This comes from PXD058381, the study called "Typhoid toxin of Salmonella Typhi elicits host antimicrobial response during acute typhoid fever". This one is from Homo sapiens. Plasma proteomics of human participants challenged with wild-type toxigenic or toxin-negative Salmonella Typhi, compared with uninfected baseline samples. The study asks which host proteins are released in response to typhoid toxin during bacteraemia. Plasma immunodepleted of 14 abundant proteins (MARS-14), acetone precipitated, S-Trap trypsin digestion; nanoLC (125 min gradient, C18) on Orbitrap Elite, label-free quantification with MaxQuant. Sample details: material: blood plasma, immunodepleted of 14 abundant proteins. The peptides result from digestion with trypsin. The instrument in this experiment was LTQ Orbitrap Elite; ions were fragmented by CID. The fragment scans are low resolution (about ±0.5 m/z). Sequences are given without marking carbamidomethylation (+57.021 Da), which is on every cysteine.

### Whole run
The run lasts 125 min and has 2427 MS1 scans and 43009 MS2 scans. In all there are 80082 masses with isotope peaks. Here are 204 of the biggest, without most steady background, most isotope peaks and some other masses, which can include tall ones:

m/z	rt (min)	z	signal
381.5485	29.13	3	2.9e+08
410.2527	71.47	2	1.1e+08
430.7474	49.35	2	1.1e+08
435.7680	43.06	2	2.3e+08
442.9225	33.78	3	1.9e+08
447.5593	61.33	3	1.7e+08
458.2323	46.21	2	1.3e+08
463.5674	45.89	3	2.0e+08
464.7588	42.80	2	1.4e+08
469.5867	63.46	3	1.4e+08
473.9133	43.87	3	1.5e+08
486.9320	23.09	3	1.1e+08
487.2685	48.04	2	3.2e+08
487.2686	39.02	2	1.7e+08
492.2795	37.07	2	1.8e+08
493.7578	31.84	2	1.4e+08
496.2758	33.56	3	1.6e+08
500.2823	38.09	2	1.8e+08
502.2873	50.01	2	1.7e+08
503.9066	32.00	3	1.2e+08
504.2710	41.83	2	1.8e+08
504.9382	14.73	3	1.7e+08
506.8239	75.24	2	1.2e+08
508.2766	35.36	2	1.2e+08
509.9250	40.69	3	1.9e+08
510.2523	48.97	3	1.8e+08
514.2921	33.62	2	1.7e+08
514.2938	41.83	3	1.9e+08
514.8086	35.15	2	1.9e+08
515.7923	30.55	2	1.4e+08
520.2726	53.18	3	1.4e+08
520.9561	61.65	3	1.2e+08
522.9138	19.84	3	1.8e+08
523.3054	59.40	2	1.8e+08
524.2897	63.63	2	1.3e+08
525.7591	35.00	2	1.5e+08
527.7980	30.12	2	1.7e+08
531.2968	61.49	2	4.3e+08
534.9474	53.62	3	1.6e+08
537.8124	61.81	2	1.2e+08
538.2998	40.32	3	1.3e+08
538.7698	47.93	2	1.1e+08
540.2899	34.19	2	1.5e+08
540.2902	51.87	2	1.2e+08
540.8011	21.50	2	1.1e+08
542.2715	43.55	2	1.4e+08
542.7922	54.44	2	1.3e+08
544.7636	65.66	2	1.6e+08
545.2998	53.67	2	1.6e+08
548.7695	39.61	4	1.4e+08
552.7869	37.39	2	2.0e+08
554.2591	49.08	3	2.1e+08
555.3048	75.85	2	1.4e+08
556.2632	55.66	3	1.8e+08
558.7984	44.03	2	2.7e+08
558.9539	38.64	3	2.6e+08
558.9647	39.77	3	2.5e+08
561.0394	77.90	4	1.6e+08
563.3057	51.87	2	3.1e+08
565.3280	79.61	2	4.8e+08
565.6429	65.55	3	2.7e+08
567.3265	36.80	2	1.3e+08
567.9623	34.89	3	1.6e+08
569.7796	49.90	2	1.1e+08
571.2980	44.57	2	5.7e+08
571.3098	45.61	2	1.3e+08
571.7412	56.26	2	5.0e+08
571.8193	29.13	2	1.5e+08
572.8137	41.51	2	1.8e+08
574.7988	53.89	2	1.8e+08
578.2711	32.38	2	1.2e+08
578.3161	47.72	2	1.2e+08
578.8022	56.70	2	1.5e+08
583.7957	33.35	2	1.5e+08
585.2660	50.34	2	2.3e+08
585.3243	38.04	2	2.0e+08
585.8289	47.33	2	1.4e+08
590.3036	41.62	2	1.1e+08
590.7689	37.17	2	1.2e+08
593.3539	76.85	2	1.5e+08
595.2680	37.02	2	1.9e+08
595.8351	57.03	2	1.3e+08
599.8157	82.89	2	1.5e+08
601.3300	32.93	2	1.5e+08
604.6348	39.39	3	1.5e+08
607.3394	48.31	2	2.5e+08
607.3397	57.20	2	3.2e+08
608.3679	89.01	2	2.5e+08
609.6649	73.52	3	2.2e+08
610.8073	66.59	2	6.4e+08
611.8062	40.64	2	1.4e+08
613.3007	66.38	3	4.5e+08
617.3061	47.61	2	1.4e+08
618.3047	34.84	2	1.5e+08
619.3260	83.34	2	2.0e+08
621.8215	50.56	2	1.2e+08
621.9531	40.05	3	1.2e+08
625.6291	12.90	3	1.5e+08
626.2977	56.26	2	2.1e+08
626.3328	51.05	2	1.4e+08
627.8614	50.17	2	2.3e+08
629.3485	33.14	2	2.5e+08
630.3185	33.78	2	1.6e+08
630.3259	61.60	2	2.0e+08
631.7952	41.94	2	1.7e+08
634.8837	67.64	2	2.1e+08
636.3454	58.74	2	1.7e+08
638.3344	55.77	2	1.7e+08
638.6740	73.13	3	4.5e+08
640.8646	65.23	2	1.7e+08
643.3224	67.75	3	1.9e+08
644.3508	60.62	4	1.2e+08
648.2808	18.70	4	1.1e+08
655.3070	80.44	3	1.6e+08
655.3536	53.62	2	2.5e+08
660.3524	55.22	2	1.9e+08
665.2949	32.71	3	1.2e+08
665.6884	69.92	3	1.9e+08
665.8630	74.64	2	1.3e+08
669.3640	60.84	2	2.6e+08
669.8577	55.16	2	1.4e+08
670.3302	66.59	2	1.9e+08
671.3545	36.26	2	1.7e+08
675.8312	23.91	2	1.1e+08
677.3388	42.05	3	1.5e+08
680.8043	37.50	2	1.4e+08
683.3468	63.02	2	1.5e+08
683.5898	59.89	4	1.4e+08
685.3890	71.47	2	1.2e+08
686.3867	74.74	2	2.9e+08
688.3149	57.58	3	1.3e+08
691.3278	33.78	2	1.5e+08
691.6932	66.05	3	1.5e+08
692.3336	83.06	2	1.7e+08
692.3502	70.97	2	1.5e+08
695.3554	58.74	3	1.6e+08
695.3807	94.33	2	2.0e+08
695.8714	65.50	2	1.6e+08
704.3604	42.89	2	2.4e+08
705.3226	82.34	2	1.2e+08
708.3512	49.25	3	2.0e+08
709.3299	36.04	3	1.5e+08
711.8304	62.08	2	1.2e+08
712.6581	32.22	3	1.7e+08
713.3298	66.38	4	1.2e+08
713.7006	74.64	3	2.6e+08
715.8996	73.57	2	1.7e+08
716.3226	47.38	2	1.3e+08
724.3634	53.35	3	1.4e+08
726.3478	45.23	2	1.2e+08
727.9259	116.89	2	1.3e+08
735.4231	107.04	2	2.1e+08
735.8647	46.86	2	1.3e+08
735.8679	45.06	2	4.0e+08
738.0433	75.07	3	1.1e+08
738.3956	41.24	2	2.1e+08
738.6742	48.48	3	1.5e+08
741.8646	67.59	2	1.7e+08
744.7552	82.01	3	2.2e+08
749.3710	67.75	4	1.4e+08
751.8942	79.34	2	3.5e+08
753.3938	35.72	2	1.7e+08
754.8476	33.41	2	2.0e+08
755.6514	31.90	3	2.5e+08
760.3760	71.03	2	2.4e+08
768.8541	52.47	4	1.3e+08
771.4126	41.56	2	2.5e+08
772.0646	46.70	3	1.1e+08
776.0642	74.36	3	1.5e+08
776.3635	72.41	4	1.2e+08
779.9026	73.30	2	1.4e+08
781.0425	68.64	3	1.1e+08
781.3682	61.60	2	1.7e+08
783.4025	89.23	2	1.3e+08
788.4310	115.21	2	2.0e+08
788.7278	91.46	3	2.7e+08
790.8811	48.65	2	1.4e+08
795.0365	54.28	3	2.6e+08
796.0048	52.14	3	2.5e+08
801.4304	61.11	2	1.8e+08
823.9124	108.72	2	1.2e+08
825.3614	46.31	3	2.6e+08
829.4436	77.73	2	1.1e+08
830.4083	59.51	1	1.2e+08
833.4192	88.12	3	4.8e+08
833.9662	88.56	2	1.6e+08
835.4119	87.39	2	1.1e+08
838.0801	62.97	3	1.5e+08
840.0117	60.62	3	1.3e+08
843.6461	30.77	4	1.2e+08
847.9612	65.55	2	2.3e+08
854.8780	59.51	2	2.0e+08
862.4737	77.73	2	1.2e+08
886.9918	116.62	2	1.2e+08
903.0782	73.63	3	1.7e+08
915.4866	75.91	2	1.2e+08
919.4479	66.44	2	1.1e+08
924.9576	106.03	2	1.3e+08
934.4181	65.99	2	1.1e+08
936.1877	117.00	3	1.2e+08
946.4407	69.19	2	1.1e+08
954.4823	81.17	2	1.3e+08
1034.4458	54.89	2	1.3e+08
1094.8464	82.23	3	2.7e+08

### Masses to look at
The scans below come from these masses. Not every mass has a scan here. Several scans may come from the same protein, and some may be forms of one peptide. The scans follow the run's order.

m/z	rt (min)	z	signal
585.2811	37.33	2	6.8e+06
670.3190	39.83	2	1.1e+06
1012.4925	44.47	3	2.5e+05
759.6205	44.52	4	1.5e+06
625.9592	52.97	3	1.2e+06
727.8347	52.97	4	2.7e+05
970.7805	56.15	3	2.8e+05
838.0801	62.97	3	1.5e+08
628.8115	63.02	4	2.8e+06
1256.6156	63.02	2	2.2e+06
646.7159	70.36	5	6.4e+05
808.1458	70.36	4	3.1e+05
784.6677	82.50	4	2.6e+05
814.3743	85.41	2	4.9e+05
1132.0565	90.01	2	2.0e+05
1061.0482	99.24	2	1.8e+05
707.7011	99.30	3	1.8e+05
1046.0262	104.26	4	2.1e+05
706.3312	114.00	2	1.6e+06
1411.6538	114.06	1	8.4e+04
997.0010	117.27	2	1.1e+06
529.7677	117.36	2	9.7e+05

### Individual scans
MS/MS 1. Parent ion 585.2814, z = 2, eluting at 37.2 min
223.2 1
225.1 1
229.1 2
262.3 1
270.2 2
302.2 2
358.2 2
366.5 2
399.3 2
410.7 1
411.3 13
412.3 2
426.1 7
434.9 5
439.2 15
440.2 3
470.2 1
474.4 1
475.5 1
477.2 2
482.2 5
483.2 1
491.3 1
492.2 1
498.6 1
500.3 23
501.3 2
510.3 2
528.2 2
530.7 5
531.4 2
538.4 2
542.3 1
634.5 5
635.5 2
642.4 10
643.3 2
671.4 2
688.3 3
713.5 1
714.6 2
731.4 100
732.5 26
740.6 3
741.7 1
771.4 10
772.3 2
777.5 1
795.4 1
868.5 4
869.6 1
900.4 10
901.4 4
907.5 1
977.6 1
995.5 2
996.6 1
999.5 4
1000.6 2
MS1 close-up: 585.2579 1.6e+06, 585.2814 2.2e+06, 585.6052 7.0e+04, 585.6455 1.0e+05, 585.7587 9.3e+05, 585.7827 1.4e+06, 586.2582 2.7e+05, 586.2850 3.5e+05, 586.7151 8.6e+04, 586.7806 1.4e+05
Explained peaks:
634.5: y5
731.4: y6 +P
868.5: y7 +H
434.9: y7(2+)
302.2: b2 +[Formyl]-CL
439.2: b3 +H
995.5: b8
411.3: a3
440.2: b3+i
635.5: y5+i
732.5: y6+i
869.6: y7+i
996.6: b8+i
Peptide call: [Formyl]-CLHPCVISR
ID confidence: 0.90
Competing matches: -

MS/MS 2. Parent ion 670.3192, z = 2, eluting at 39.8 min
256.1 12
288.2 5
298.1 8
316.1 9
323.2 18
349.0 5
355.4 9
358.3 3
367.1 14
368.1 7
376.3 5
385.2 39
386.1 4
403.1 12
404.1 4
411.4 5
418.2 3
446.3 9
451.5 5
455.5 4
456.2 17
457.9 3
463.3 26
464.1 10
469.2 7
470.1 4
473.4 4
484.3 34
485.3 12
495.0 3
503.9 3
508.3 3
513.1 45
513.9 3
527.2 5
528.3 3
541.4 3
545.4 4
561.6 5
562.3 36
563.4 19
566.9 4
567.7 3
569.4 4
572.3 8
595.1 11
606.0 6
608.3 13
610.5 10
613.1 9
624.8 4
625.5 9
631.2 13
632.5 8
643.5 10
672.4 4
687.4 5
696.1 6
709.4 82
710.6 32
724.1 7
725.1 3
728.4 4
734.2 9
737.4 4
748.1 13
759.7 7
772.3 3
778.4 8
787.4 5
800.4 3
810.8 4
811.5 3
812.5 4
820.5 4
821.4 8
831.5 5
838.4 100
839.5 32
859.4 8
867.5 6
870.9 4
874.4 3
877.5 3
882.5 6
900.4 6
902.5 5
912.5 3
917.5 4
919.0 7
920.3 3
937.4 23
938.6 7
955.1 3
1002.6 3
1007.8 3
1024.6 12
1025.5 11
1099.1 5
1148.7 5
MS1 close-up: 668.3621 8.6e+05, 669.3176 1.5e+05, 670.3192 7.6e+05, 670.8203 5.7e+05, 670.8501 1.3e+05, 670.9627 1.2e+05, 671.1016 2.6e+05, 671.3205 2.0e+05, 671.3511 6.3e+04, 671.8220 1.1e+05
Explained peaks:
463.3: y3 +CKR
562.3: y4 +V
709.4: y5 +F
355.4: y5(2+)
838.4: y6 +E
937.4: y7 +V
1024.6: y8 +S
513.1: y8(2+)
316.1: b3 +[Formyl]-TGE
403.1: b4 +S
631.2: b6 +VE
778.4: b7 +F
877.5: b8 +V
446.3: y3-17
821.4: y6-17
298.1: b3-18
385.2: b4-18
484.3: b5-18
859.4: b8-18
288.2: a3
404.1: b4+i
464.1: y3+i
485.3: b5-18+i
710.6: y5+i
839.5: y6+i
Peptide call: [Formyl]-TGESVEFVCKR
ID confidence: 0.90
Competing matches: -

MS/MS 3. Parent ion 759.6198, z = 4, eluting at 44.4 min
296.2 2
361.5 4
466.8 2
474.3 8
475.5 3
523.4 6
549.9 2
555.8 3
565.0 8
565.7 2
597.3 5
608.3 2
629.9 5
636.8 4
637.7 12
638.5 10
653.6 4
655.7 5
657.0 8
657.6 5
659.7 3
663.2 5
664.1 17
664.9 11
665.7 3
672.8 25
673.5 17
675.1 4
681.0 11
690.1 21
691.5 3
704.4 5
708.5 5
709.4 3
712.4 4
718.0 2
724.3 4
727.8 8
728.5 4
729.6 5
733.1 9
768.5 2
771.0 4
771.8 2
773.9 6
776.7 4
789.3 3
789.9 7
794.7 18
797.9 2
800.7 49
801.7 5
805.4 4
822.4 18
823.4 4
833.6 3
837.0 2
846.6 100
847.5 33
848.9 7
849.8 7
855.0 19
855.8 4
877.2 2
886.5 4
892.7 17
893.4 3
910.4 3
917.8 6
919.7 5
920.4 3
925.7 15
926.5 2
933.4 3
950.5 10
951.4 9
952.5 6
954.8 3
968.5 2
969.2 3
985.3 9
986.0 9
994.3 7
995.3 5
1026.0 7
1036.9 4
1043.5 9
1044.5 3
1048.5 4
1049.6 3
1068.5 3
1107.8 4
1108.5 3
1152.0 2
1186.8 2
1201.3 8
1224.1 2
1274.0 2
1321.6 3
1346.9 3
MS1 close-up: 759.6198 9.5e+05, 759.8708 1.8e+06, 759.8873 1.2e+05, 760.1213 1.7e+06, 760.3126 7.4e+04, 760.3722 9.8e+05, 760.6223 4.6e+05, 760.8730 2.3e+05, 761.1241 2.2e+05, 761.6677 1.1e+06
Explained peaks:
474.3: y4
708.5: y6 +AY
822.4: y7 +N
950.5: y8 +Q
672.8: y12(2+)
846.6: b14(2+)
1043.5: b18(2+)
800.7: b21(3+) +QNA
855.0: b22(3+) +Y
892.7: b23(3+) +I
925.7: b24(3+) +V
985.3: b17-18(2+) or b17-17(2+)
709.4: y6+i
823.4: y7+i
Peptide call: WTGRPTCRDTSCVNPPTVQNAYIVSR
ID confidence: 0.99
Competing matches: -

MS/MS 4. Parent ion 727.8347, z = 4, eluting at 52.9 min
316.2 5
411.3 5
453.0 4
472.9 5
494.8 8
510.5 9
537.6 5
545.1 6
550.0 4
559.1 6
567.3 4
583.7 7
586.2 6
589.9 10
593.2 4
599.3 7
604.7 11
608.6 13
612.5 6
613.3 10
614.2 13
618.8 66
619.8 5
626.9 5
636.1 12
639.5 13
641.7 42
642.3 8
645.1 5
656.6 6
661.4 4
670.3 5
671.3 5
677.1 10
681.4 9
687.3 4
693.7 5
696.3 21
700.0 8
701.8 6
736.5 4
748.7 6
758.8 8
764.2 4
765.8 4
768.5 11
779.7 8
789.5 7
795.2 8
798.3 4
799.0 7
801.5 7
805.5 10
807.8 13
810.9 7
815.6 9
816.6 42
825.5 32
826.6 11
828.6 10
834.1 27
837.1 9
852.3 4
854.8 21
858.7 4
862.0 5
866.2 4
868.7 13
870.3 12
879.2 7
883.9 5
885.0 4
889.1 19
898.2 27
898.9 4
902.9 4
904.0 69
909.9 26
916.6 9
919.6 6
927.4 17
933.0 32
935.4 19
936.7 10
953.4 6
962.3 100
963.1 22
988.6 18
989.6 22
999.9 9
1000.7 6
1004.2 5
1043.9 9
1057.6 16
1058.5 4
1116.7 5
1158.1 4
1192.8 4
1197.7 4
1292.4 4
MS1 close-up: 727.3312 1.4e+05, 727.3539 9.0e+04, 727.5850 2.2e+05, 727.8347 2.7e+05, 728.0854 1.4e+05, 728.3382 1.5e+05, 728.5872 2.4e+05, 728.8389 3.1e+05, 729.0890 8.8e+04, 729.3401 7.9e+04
Explained peaks: none made
Peptide call: no reliable match

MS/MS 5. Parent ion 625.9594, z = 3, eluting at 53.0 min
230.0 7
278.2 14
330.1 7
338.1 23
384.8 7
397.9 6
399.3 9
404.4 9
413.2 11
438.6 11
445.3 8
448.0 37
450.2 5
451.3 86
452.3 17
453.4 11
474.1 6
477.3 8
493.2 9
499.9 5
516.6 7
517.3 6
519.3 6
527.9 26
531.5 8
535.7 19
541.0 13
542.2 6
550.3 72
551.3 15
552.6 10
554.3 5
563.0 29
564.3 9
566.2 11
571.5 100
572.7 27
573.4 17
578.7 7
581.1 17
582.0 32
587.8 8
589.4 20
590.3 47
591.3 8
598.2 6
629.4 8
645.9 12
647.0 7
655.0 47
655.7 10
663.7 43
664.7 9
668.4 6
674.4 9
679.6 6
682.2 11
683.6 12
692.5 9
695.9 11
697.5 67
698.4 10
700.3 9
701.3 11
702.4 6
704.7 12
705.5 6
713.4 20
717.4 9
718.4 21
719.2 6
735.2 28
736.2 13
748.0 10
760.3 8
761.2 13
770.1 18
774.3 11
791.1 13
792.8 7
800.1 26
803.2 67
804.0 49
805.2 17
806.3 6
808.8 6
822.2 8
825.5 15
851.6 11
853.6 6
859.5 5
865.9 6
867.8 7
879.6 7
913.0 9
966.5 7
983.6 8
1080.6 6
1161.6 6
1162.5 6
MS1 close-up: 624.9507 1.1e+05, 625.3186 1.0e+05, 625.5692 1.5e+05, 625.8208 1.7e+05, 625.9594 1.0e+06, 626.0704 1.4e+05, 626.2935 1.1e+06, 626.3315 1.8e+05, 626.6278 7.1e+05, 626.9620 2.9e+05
Explained peaks:
338.1: y2 +YR
451.3: y3 +L
550.3: y4 +V
697.5: y5 +F
825.5: y6 +Q
527.9: y8(2+) +NN[Deamidated]
571.5: y9(2+) +S
692.5: y11(2+) +NQ
800.1: y13(2+) +SQ
278.2: b2 +YN
493.2: b4 +SQ
735.2: b6 +NQ
822.2: b7 +S
590.3: b10(2+) +NN[Deamidated]Q
663.7: b11(2+) +F
713.4: b12(2+) +V
770.1: b13(2+) +L
851.6: b14(2+) +Y
655.0: b11-18(2+)
452.3: y3+i
551.3: y4+i
698.4: y5+i
736.2: b6+i
Peptide call: YNSQNQSNN[Deamidated]QFVLYR
ID confidence: 0.40
Competing matches: YNSQNQSN[Deamidated]NQFVLYR 0.35; YNSQN[Deamidated]QSNNQFVLYR 0.10
The site of the modification is ambiguous.

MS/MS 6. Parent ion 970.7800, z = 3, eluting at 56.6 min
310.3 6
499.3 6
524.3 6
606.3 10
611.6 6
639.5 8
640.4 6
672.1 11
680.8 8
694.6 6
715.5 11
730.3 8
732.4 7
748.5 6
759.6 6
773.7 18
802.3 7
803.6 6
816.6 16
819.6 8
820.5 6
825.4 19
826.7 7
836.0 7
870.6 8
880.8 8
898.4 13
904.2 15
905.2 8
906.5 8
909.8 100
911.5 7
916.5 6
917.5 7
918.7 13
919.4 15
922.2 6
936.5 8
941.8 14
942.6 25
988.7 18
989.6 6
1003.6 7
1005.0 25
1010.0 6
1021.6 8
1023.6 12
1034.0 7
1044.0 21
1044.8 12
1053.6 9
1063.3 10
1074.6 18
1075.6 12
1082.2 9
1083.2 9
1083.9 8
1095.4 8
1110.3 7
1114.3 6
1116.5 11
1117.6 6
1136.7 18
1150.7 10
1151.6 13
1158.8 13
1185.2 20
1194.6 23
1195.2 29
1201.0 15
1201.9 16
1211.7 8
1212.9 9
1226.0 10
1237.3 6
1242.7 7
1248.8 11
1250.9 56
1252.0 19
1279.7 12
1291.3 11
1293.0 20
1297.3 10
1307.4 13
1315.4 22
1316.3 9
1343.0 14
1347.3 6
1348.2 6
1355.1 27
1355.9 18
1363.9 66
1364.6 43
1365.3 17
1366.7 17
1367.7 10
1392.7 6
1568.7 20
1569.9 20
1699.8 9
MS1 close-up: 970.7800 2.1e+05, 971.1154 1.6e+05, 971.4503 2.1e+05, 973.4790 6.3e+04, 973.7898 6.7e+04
Explained peaks:
310.3: y2 +YK
639.5: y5 +EVT
825.4: y7 +GE
1116.5: y9 +QY
1279.7: y10 +Y
1366.7: y11 +S
1568.7: y13 +SD
1699.8: y14 +M
919.4: y15(2+) +H
1053.6: y18(2+) +VVA
1082.2: y19(2+) +G
1150.7: y20(2+) +H
1315.4: y23(2+) +EIS
1363.9: y24(2+) +P
909.8: y24(3+)
941.8: y25(3+) +P
524.3: b5
748.5: b7 +SH
1003.6: b10 +GVV
1074.6: b11 +A
1211.7: b12 +H
606.3: b12(2+)
672.1: b13(2+) +M
715.5: b14(2+) +S
816.6: b16(2+) +DS
1136.7: b21(2+)
1201.0: b22(2+) +E
1185.2: y21-18(2+)
1250.9: y22(2+) or b23(2+)
1075.6: b11+i
1117.6: y9+i
1367.7: y11+i
1569.9: y13+i
Peptide call: SPPEISHGVVAHMSDSYQYGEEVTYK
ID confidence: 0.99
Competing matches: -

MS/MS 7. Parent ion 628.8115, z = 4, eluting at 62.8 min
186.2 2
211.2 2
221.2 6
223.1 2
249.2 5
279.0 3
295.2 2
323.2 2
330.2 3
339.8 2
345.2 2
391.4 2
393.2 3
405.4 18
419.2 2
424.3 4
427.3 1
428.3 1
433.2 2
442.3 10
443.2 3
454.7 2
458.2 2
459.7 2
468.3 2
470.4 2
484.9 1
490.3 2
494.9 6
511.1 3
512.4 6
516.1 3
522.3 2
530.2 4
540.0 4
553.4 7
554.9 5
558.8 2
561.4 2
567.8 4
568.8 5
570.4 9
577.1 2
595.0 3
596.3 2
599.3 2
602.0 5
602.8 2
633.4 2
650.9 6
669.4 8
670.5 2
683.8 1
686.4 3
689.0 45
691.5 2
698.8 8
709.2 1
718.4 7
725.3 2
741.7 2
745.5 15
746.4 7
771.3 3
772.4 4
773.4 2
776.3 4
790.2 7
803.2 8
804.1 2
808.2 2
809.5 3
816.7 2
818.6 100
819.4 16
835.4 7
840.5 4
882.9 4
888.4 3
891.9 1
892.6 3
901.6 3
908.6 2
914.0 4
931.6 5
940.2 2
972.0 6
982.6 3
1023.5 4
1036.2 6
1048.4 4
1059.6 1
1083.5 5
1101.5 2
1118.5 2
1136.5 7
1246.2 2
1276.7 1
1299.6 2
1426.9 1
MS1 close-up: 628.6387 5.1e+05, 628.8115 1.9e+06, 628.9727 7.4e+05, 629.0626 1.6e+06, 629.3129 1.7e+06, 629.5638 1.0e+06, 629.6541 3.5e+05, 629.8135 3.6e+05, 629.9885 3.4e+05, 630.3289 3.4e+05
Explained peaks:
345.2: y3 +PTK
442.3: y4 +P
570.4: y5 +Q
669.4: y6 +V
816.7: y7 +F
931.6: y8 +D
405.4: y11(3+) +PGK
689.0: y12(2+) +Y
745.5: y13(2+) +I
803.2: y14(2+) +D
882.9: y15(2+) +C
908.6: b8
1023.5: b9 +D
1136.5: b10 +I
972.0: b17(2+)
1036.2: b18(2+) +Q
424.3: y4-18
698.8: b12(2+) or y18(3+)
443.2: y4+i
670.5: y6+i
Peptide call: IASFSQNCDIYPGKDFVQPPTK
ID confidence: 0.99
Competing matches: -

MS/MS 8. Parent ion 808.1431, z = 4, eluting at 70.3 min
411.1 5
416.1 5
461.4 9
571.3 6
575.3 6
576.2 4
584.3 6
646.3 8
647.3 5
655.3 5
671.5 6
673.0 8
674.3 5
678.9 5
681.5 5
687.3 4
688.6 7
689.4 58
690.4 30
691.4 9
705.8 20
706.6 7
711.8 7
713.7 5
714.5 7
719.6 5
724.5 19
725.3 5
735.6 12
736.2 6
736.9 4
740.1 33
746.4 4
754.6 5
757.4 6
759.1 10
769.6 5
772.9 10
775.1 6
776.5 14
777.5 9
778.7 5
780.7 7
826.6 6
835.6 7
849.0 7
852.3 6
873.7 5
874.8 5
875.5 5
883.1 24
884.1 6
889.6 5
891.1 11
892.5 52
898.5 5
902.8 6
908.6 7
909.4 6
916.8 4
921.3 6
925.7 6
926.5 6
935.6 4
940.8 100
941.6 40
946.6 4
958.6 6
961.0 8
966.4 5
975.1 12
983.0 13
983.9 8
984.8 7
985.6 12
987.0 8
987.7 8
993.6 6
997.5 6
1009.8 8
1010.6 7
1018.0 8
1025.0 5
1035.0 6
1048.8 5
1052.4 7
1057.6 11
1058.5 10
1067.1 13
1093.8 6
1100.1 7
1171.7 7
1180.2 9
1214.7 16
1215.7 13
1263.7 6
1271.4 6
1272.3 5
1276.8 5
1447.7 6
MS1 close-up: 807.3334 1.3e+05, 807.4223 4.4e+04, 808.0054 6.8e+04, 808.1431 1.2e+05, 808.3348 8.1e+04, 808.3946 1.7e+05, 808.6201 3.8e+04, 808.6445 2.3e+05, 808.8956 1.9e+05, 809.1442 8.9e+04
Explained peaks:
461.4: y4
689.4: y6 +PM
987.7: y9 +NAI
1263.7: y11 +FE
1447.7: y13 +PS
724.5: y13(2+)
961.0: y17(2+)
411.1: b3 +WSH
852.3: b7
735.6: b12(2+)
1057.6: b18(2+)
1214.7: b21(2+) +ENA
674.3: b6-18
883.1: b15-18(2+)
975.1: b17-18(2+)
940.8: b16(2+) or y25(3+)
690.4: y6+i
Peptide call: WSHPPSCIKTDCLSLPSFENAIPMGEKK
ID confidence: 0.99
Competing matches: -

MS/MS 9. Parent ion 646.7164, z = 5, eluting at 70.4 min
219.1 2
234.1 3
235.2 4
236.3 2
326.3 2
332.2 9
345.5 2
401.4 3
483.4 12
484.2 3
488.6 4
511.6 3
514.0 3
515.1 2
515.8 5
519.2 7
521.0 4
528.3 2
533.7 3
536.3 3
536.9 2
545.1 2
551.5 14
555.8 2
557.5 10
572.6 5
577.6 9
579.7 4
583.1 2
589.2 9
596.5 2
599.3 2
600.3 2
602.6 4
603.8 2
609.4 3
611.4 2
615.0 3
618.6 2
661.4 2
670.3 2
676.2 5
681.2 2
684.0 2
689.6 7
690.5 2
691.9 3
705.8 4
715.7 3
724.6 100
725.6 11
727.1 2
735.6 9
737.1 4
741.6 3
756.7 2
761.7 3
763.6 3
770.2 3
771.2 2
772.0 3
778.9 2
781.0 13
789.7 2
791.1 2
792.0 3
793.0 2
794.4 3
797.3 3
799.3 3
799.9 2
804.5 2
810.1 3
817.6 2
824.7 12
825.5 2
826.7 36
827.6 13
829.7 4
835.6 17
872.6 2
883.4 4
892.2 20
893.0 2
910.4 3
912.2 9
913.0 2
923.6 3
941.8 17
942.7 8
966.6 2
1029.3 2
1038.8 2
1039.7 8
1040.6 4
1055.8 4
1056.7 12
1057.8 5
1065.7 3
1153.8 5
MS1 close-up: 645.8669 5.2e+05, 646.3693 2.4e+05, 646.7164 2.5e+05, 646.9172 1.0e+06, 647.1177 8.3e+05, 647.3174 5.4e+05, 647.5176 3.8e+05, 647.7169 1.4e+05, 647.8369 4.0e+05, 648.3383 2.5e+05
Explained peaks:
724.6: y13(2+)
781.0: y14(2+) +L
824.7: y15(2+) +S
483.4: b8(2+)
735.6: b12(2+)
835.6: b14(2+) +LS
557.5: b14(3+)
892.2: b15(2+) +L
826.7: b14-18(2+)
Peptide call: WSHPPSCIKTDCLSLPSFENAIPMGEKK
ID confidence: 0.90
Competing matches: -

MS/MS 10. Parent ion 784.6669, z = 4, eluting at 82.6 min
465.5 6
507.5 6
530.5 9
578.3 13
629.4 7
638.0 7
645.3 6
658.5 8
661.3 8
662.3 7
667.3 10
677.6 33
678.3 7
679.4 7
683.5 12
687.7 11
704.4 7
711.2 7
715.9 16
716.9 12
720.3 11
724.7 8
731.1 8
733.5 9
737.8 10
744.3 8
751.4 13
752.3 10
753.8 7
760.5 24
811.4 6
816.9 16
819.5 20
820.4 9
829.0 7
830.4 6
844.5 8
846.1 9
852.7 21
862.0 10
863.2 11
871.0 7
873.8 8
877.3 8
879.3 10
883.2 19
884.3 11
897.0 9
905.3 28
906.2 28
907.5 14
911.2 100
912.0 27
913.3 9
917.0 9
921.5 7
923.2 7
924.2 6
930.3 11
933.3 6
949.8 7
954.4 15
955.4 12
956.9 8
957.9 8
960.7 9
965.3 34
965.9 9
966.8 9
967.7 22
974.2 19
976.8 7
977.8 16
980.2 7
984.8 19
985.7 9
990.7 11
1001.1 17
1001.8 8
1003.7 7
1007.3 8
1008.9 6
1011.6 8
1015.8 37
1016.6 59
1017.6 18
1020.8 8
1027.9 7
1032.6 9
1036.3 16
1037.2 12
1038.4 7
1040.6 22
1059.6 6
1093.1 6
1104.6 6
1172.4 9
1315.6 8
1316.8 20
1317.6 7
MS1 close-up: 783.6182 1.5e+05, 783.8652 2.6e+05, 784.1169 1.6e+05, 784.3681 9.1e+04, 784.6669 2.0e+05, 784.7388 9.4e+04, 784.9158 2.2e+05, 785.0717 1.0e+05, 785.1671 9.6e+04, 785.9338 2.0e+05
Explained peaks:
760.5: y13(2+)
816.9: y14(2+) +I
911.2: y16(2+) +GM
967.7: y17(2+) +L
1015.8: y18(2+) +P
1104.6: b9
974.2: b17(2+)
677.6: y18(3+) or b12-18(2+)
965.3: y25(3+) or b17-18(2+)
Peptide call: KIYPTVNCQPLGMISLMKRPPGFSPFR with an M+1 precursor
ID confidence: 0.50
Competing matches: KIYPTVN[Deamidated]CQPLGMISLMKRPPGFSPFR 0.35

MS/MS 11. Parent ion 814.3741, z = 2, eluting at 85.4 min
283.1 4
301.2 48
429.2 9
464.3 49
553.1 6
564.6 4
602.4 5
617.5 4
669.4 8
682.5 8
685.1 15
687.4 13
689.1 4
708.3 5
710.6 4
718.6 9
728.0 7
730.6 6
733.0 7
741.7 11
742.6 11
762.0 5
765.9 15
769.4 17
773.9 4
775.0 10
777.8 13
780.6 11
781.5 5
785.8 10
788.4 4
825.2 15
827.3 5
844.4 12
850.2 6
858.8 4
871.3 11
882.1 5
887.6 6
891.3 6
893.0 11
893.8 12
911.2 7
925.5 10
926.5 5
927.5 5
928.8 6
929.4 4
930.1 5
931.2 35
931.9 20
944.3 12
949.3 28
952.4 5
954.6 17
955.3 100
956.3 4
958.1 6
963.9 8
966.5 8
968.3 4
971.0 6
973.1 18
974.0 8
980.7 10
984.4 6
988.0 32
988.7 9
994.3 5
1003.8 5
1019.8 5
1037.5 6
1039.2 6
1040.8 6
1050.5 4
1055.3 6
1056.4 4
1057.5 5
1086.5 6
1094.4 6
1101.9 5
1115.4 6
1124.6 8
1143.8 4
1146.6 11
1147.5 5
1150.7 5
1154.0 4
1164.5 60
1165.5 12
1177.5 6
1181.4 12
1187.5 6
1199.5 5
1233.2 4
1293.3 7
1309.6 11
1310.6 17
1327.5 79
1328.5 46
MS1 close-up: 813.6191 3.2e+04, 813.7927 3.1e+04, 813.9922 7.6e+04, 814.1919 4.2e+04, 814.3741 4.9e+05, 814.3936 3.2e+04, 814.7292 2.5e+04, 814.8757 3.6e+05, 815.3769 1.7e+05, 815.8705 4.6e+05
Explained peaks:
301.2: y3 +PGK
464.3: y4 +Y
966.5: y8
1094.4: y9 +Q
1181.4: y10 +S
1328.5: y11 +F
708.3: y12(2+) +S
1164.5: b10
1327.5: b11 +Y
429.2: b4-18
1309.6: b11-18
1310.6: y11-18 or b11-17
1165.5: b10+i
Peptide call: [Formyl]-IASFSQNCDIYPGK
ID confidence: 0.85
Competing matches: -

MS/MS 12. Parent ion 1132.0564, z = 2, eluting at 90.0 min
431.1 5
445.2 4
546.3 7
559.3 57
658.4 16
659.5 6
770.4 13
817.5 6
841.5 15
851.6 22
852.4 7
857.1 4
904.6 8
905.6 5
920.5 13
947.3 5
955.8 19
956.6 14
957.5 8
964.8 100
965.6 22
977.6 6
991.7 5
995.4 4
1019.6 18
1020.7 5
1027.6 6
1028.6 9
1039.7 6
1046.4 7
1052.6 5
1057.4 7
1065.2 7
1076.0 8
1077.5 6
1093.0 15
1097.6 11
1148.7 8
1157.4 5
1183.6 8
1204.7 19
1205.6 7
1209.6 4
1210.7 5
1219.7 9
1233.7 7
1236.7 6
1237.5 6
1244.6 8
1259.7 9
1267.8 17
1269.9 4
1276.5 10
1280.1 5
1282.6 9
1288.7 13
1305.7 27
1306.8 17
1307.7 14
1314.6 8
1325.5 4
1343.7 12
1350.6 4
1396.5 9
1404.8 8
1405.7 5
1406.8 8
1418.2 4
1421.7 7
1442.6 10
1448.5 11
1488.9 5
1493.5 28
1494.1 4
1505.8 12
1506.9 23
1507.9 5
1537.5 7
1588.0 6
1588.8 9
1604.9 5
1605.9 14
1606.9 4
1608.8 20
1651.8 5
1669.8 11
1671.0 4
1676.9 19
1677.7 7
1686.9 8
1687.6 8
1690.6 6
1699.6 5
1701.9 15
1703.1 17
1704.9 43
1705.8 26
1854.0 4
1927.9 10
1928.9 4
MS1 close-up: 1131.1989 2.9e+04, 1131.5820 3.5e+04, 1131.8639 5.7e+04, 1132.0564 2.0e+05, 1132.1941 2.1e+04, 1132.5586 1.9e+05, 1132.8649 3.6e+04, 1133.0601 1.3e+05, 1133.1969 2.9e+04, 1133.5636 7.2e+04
Explained peaks:
559.3: y4
658.4: y5 +V
920.5: y7 +YV
1019.6: y8 +V
1148.7: y9 +E
1219.7: y10 +A
1608.8: y13 +DCN
770.4: b7
1244.6: b11
1343.7: b12 +V
1506.9: b13 +Y
1605.9: b14 +V
1704.9: b15 +V
445.2: y3-17
1027.6: b9-17
1097.6: b10-18
1588.8: b14-17
1686.9: b15-18
659.5: y5+i
1020.7: y8+i
1507.9: b13+i
1606.9: b14+i
1705.8: b15+i
Peptide call: [Formyl]-KLGQSLDCNAEVYVVPWEK
ID confidence: 0.35
Competing matches: K[Formyl]LGQSLDCNAEVYVVPWEK 0.20; KLGQS[Formyl]LDCNAEVYVVPWEK 0.20
The site of the modification is ambiguous.

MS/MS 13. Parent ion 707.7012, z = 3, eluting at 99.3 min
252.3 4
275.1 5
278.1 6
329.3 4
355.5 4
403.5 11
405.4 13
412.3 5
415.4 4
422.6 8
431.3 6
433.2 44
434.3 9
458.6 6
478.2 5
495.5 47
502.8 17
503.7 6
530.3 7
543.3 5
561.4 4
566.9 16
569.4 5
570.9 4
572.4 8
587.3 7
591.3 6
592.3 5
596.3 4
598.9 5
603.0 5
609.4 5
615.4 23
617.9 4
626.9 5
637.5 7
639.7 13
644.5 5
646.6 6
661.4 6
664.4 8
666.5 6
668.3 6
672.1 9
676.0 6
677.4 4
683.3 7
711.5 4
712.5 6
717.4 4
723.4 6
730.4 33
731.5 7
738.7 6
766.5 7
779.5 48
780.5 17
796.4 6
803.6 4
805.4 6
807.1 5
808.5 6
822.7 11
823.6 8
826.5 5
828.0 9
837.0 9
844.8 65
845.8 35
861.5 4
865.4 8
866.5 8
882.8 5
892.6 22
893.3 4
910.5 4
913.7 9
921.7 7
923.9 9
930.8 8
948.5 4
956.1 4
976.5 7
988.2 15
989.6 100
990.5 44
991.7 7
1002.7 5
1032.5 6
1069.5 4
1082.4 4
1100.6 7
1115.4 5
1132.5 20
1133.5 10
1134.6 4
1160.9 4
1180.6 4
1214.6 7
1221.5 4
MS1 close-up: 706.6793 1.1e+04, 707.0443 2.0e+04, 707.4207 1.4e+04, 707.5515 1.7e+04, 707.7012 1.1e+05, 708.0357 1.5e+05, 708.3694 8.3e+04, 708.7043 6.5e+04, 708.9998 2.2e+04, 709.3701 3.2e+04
Explained peaks:
278.1: y2 +MK
478.2: y4 +SL
591.3: y5 +I
779.5: y7 +GM
892.6: y8 +L
989.6: y9 +P
495.5: y9(2+)
639.7: y11(2+) +CQ
844.8: y15(2+)
433.2: b3 +[Formyl]-KIY
530.3: b4 +P
730.4: b6 +TV
422.6: b7(2+) +N
502.8: b8(2+) +C
1132.5: b9 +Q
566.9: b9(2+)
615.4: b10(2+) +P
672.1: b11(2+) +L
822.7: b14(2+) +GMI
988.2: b17(2+) +SLM
252.3: b2-18
712.5: b6-18
913.7: b16-18(2+)
405.4: a3
434.3: b3+i
731.5: b6+i
780.5: y7+i
990.5: y9+i
1133.5: b9+i
Peptide call: [Formyl]-KIYPTVNCQPLGMISLMK
ID confidence: 0.85
Competing matches: -

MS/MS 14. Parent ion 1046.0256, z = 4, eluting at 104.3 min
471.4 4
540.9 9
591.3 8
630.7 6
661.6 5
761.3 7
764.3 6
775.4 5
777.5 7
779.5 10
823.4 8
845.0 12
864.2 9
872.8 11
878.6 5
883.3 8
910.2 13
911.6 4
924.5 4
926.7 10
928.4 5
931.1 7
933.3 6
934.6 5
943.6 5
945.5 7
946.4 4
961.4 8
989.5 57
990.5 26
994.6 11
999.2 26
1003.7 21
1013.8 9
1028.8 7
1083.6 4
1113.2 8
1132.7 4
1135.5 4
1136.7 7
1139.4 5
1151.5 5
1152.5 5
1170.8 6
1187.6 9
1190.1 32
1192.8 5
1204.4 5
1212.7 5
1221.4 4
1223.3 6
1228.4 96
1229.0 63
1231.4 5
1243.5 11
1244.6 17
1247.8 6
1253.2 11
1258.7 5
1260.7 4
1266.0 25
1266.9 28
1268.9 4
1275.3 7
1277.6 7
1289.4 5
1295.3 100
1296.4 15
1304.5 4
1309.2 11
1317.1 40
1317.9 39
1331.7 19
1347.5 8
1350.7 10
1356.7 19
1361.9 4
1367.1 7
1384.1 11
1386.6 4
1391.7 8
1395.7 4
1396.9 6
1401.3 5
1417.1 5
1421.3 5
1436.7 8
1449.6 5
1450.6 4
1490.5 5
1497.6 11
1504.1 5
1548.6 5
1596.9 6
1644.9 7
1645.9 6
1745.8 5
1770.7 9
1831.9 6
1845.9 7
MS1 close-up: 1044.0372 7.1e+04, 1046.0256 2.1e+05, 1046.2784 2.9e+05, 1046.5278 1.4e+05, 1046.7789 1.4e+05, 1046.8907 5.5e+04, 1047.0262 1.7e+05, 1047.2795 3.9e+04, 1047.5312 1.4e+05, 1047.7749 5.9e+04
Against scan 13, the neutral mass is about 2059.99 Da heavier. Shared peaks include that scan's y5, y7, y9 and y15(2+). Moved by the same mass, divided by the ion's charge: that scan's b9(2+) to 1596.9 (b27(2+) here).
Explained peaks:
591.3: y5
779.5: y7 +GM
989.5: y9 +PL
1277.6: y11 +CQ
1391.7: y12 +N
845.0: y15(2+) +PTV
926.7: y16(2+) +Y
1268.9: y21(2+)
1317.1: y22(2+) +P
1497.6: y25(2+) +YVV
999.2: y25(3+)
1190.1: y30(3+)
1228.4: y31(3+) +D
1266.0: y32(3+) +L
1295.3: y33(3+) +S
1356.7: y35(3+) +GQ
1187.6: b11
1350.7: b12 +Y
1449.6: b13 +V
1548.6: b14 +V
1831.9: b16 +PW
864.2: b22(3+)
1395.7: b24(2+) +TV
1596.9: b27(2+) +NCQ
990.5: y9+i
1450.6: b13+i
Peptide call: LGQSLDCNAEVYVVPWEKKIYPTVNCQPLGMISLMK
ID confidence: 0.99
Competing matches: -

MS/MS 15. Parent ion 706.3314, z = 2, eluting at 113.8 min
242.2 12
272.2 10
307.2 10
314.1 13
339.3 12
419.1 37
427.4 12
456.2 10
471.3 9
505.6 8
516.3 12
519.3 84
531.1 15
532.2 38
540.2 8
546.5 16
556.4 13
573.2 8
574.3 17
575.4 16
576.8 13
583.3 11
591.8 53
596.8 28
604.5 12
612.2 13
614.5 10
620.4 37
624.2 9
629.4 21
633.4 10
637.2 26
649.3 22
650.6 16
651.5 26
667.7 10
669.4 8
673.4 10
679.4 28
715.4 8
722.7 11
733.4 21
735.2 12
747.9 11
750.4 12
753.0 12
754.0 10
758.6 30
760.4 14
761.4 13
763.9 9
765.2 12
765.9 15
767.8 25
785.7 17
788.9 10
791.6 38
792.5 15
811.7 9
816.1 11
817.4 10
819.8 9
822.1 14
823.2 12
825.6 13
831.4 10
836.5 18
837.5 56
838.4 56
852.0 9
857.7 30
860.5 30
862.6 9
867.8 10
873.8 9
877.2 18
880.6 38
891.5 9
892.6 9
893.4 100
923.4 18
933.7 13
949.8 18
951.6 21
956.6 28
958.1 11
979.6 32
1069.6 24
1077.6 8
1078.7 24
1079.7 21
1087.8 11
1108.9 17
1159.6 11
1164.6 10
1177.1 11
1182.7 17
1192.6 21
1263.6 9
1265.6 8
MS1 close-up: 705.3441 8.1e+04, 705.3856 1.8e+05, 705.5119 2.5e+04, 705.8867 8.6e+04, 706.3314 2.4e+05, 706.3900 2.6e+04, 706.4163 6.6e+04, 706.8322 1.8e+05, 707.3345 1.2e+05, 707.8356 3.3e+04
Explained peaks:
307.2: y2 +CK
519.3: y4 +PD
620.4: y5 +T
733.4: y6 +L
880.6: y7 +F
272.2: b2 +[Formyl]-EN
419.1: b3 +F
532.2: b4 +L
679.4: b5 +F
893.4: b7 +LT
1265.6: b10 +PDC
715.4: y6-18
1077.6: a9
Peptide call: [Formyl]-ENFLFLTPDCK
ID confidence: 0.90
Competing matches: -

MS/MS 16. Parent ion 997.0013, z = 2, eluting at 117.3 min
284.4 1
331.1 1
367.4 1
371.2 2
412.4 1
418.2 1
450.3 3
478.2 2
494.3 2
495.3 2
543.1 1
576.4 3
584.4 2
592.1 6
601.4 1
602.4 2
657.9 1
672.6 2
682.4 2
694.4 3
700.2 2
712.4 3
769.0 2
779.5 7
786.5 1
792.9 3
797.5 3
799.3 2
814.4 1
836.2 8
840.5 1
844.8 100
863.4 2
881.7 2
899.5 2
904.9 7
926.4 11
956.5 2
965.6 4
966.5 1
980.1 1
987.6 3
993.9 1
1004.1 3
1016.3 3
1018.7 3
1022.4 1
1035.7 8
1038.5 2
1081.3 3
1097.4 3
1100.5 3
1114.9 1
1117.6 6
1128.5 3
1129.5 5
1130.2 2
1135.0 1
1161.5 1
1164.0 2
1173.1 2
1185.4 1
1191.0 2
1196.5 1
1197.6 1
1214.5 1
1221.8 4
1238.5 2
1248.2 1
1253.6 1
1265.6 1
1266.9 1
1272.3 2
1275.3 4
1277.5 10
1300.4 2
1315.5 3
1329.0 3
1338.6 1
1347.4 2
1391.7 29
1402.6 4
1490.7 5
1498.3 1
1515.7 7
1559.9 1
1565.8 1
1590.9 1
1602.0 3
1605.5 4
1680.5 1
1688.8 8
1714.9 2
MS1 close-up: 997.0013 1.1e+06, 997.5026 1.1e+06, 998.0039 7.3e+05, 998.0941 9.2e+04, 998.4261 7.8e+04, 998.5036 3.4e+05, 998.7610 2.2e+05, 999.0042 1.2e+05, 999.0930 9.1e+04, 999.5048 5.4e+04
Against scan 13, this peptide measures about 128.09 Da lighter. Recurring here: that scan's y4, y7, y9(2+) and y15(2+).
Explained peaks:
478.2: y4
779.5: y7 +GMI
495.3: y9(2+) +PL
1117.6: y10 +Q
1277.5: y11 +C
1391.7: y12 +N
1490.7: y13 +V
1688.8: y15 +PT
844.8: y15(2+)
926.4: y16(2+) +Y
1402.6: b12
1515.7: b13 +I
1100.5: y10-17
836.2: y15-18(2+)
987.6: b8-17
Peptide call: [Formyl]-IYPTVNCQPLGMISLMK
ID confidence: 0.85
Competing matches: -

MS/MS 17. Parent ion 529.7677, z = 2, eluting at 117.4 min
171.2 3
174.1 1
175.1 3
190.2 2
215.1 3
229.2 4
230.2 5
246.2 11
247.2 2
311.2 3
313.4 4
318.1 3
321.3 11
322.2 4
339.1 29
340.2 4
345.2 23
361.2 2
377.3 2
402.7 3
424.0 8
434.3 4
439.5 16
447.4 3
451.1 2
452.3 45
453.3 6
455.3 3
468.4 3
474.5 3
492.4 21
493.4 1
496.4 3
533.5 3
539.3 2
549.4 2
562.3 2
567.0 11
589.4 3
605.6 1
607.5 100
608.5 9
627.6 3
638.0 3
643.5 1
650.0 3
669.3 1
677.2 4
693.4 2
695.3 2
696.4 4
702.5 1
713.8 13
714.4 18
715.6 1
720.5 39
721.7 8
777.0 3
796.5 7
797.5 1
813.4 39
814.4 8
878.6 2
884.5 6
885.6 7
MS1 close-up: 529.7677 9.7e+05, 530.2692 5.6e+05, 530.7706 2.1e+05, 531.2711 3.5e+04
Explained peaks:
175.1: y1 +R
246.2: y2 +A
345.2: y3 +V
492.4: y4 +F
607.5: y5 +D
720.5: y6 +I
339.1: b2 +[Formyl]-YF
452.3: b3 +I
714.4: b5 +DF
813.4: b6 +V
884.5: b7 +A
229.2: y2-17
589.4: y5-18
702.5: y6-18
321.3: b2-18
549.4: b4-18
311.2: a2
453.3: b3+i
493.4: y4+i
608.5: y5+i
715.6: b5+i
721.7: y6+i
814.4: b6+i
Peptide call: [Formyl]-YFIDFVAR
ID confidence: 0.90
Competing matches: -

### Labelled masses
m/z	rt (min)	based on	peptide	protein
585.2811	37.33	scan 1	[Formyl]-CLHPCVISR	CFH (or a close relative)
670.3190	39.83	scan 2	[Formyl]-TGESVEFVCKR	CFH
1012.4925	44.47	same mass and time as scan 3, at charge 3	WTGRPTCRDTSCVNPPTVQNAYIVSR	CFH
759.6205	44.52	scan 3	WTGRPTCRDTSCVNPPTVQNAYIVSR	CFH
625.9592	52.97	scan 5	YNSQNQSNN[Deamidated]QFVLYR (site uncertain)	KNG1
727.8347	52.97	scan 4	not assigned	-
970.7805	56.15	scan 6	SPPEISHGVVAHMSDSYQYGEEVTYK	CFH
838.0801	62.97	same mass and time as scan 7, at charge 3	IASFSQNCDIYPGKDFVQPPTK	KNG1
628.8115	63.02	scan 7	IASFSQNCDIYPGKDFVQPPTK	KNG1
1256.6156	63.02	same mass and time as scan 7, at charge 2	IASFSQNCDIYPGKDFVQPPTK	KNG1
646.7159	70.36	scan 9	WSHPPSCIKTDCLSLPSFENAIPMGEKK	CFH
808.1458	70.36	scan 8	WSHPPSCIKTDCLSLPSFENAIPMGEKK	CFH
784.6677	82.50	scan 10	KIYPTVNCQPLGMISLMKRPPGFSPFR with an M+1 precursor (modification uncertain)	KNG1
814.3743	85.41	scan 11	[Formyl]-IASFSQNCDIYPGK	KNG1
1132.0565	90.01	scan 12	[Formyl]-KLGQSLDCNAEVYVVPWEK (only a guess)	KNG1, if the peptide is right
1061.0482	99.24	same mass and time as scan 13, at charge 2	[Formyl]-KIYPTVNCQPLGMISLMK	KNG1
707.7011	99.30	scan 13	[Formyl]-KIYPTVNCQPLGMISLMK	KNG1
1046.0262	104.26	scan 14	LGQSLDCNAEVYVVPWEKKIYPTVNCQPLGMISLMK	KNG1
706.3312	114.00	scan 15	[Formyl]-ENFLFLTPDCK	KNG1
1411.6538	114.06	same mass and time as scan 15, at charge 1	[Formyl]-ENFLFLTPDCK	KNG1
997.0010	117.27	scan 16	[Formyl]-IYPTVNCQPLGMISLMK	KNG1
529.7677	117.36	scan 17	[Formyl]-YFIDFVAR	KNG1

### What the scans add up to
- Scans 1, 2, 3, 6, 8 and 9: 5 peptides of Complement factor H (CFH, P08603). These scans cover residues 933-958, 978-1005, 1037-1062, 1163-1171 and 1193-1203 of its 1231 residues. 1 of the peptides could also come from a close relative.
- Scans 5, 7, 10, 11, 13, 14, 15, 16 and 17: 9 peptides of Kininogen-1 (KNG1, P01042). These scans cover residues 44-58, 209-219, 241-262, 317-324 and 345-389 of its 644 residues. Scan 12 may belong here too.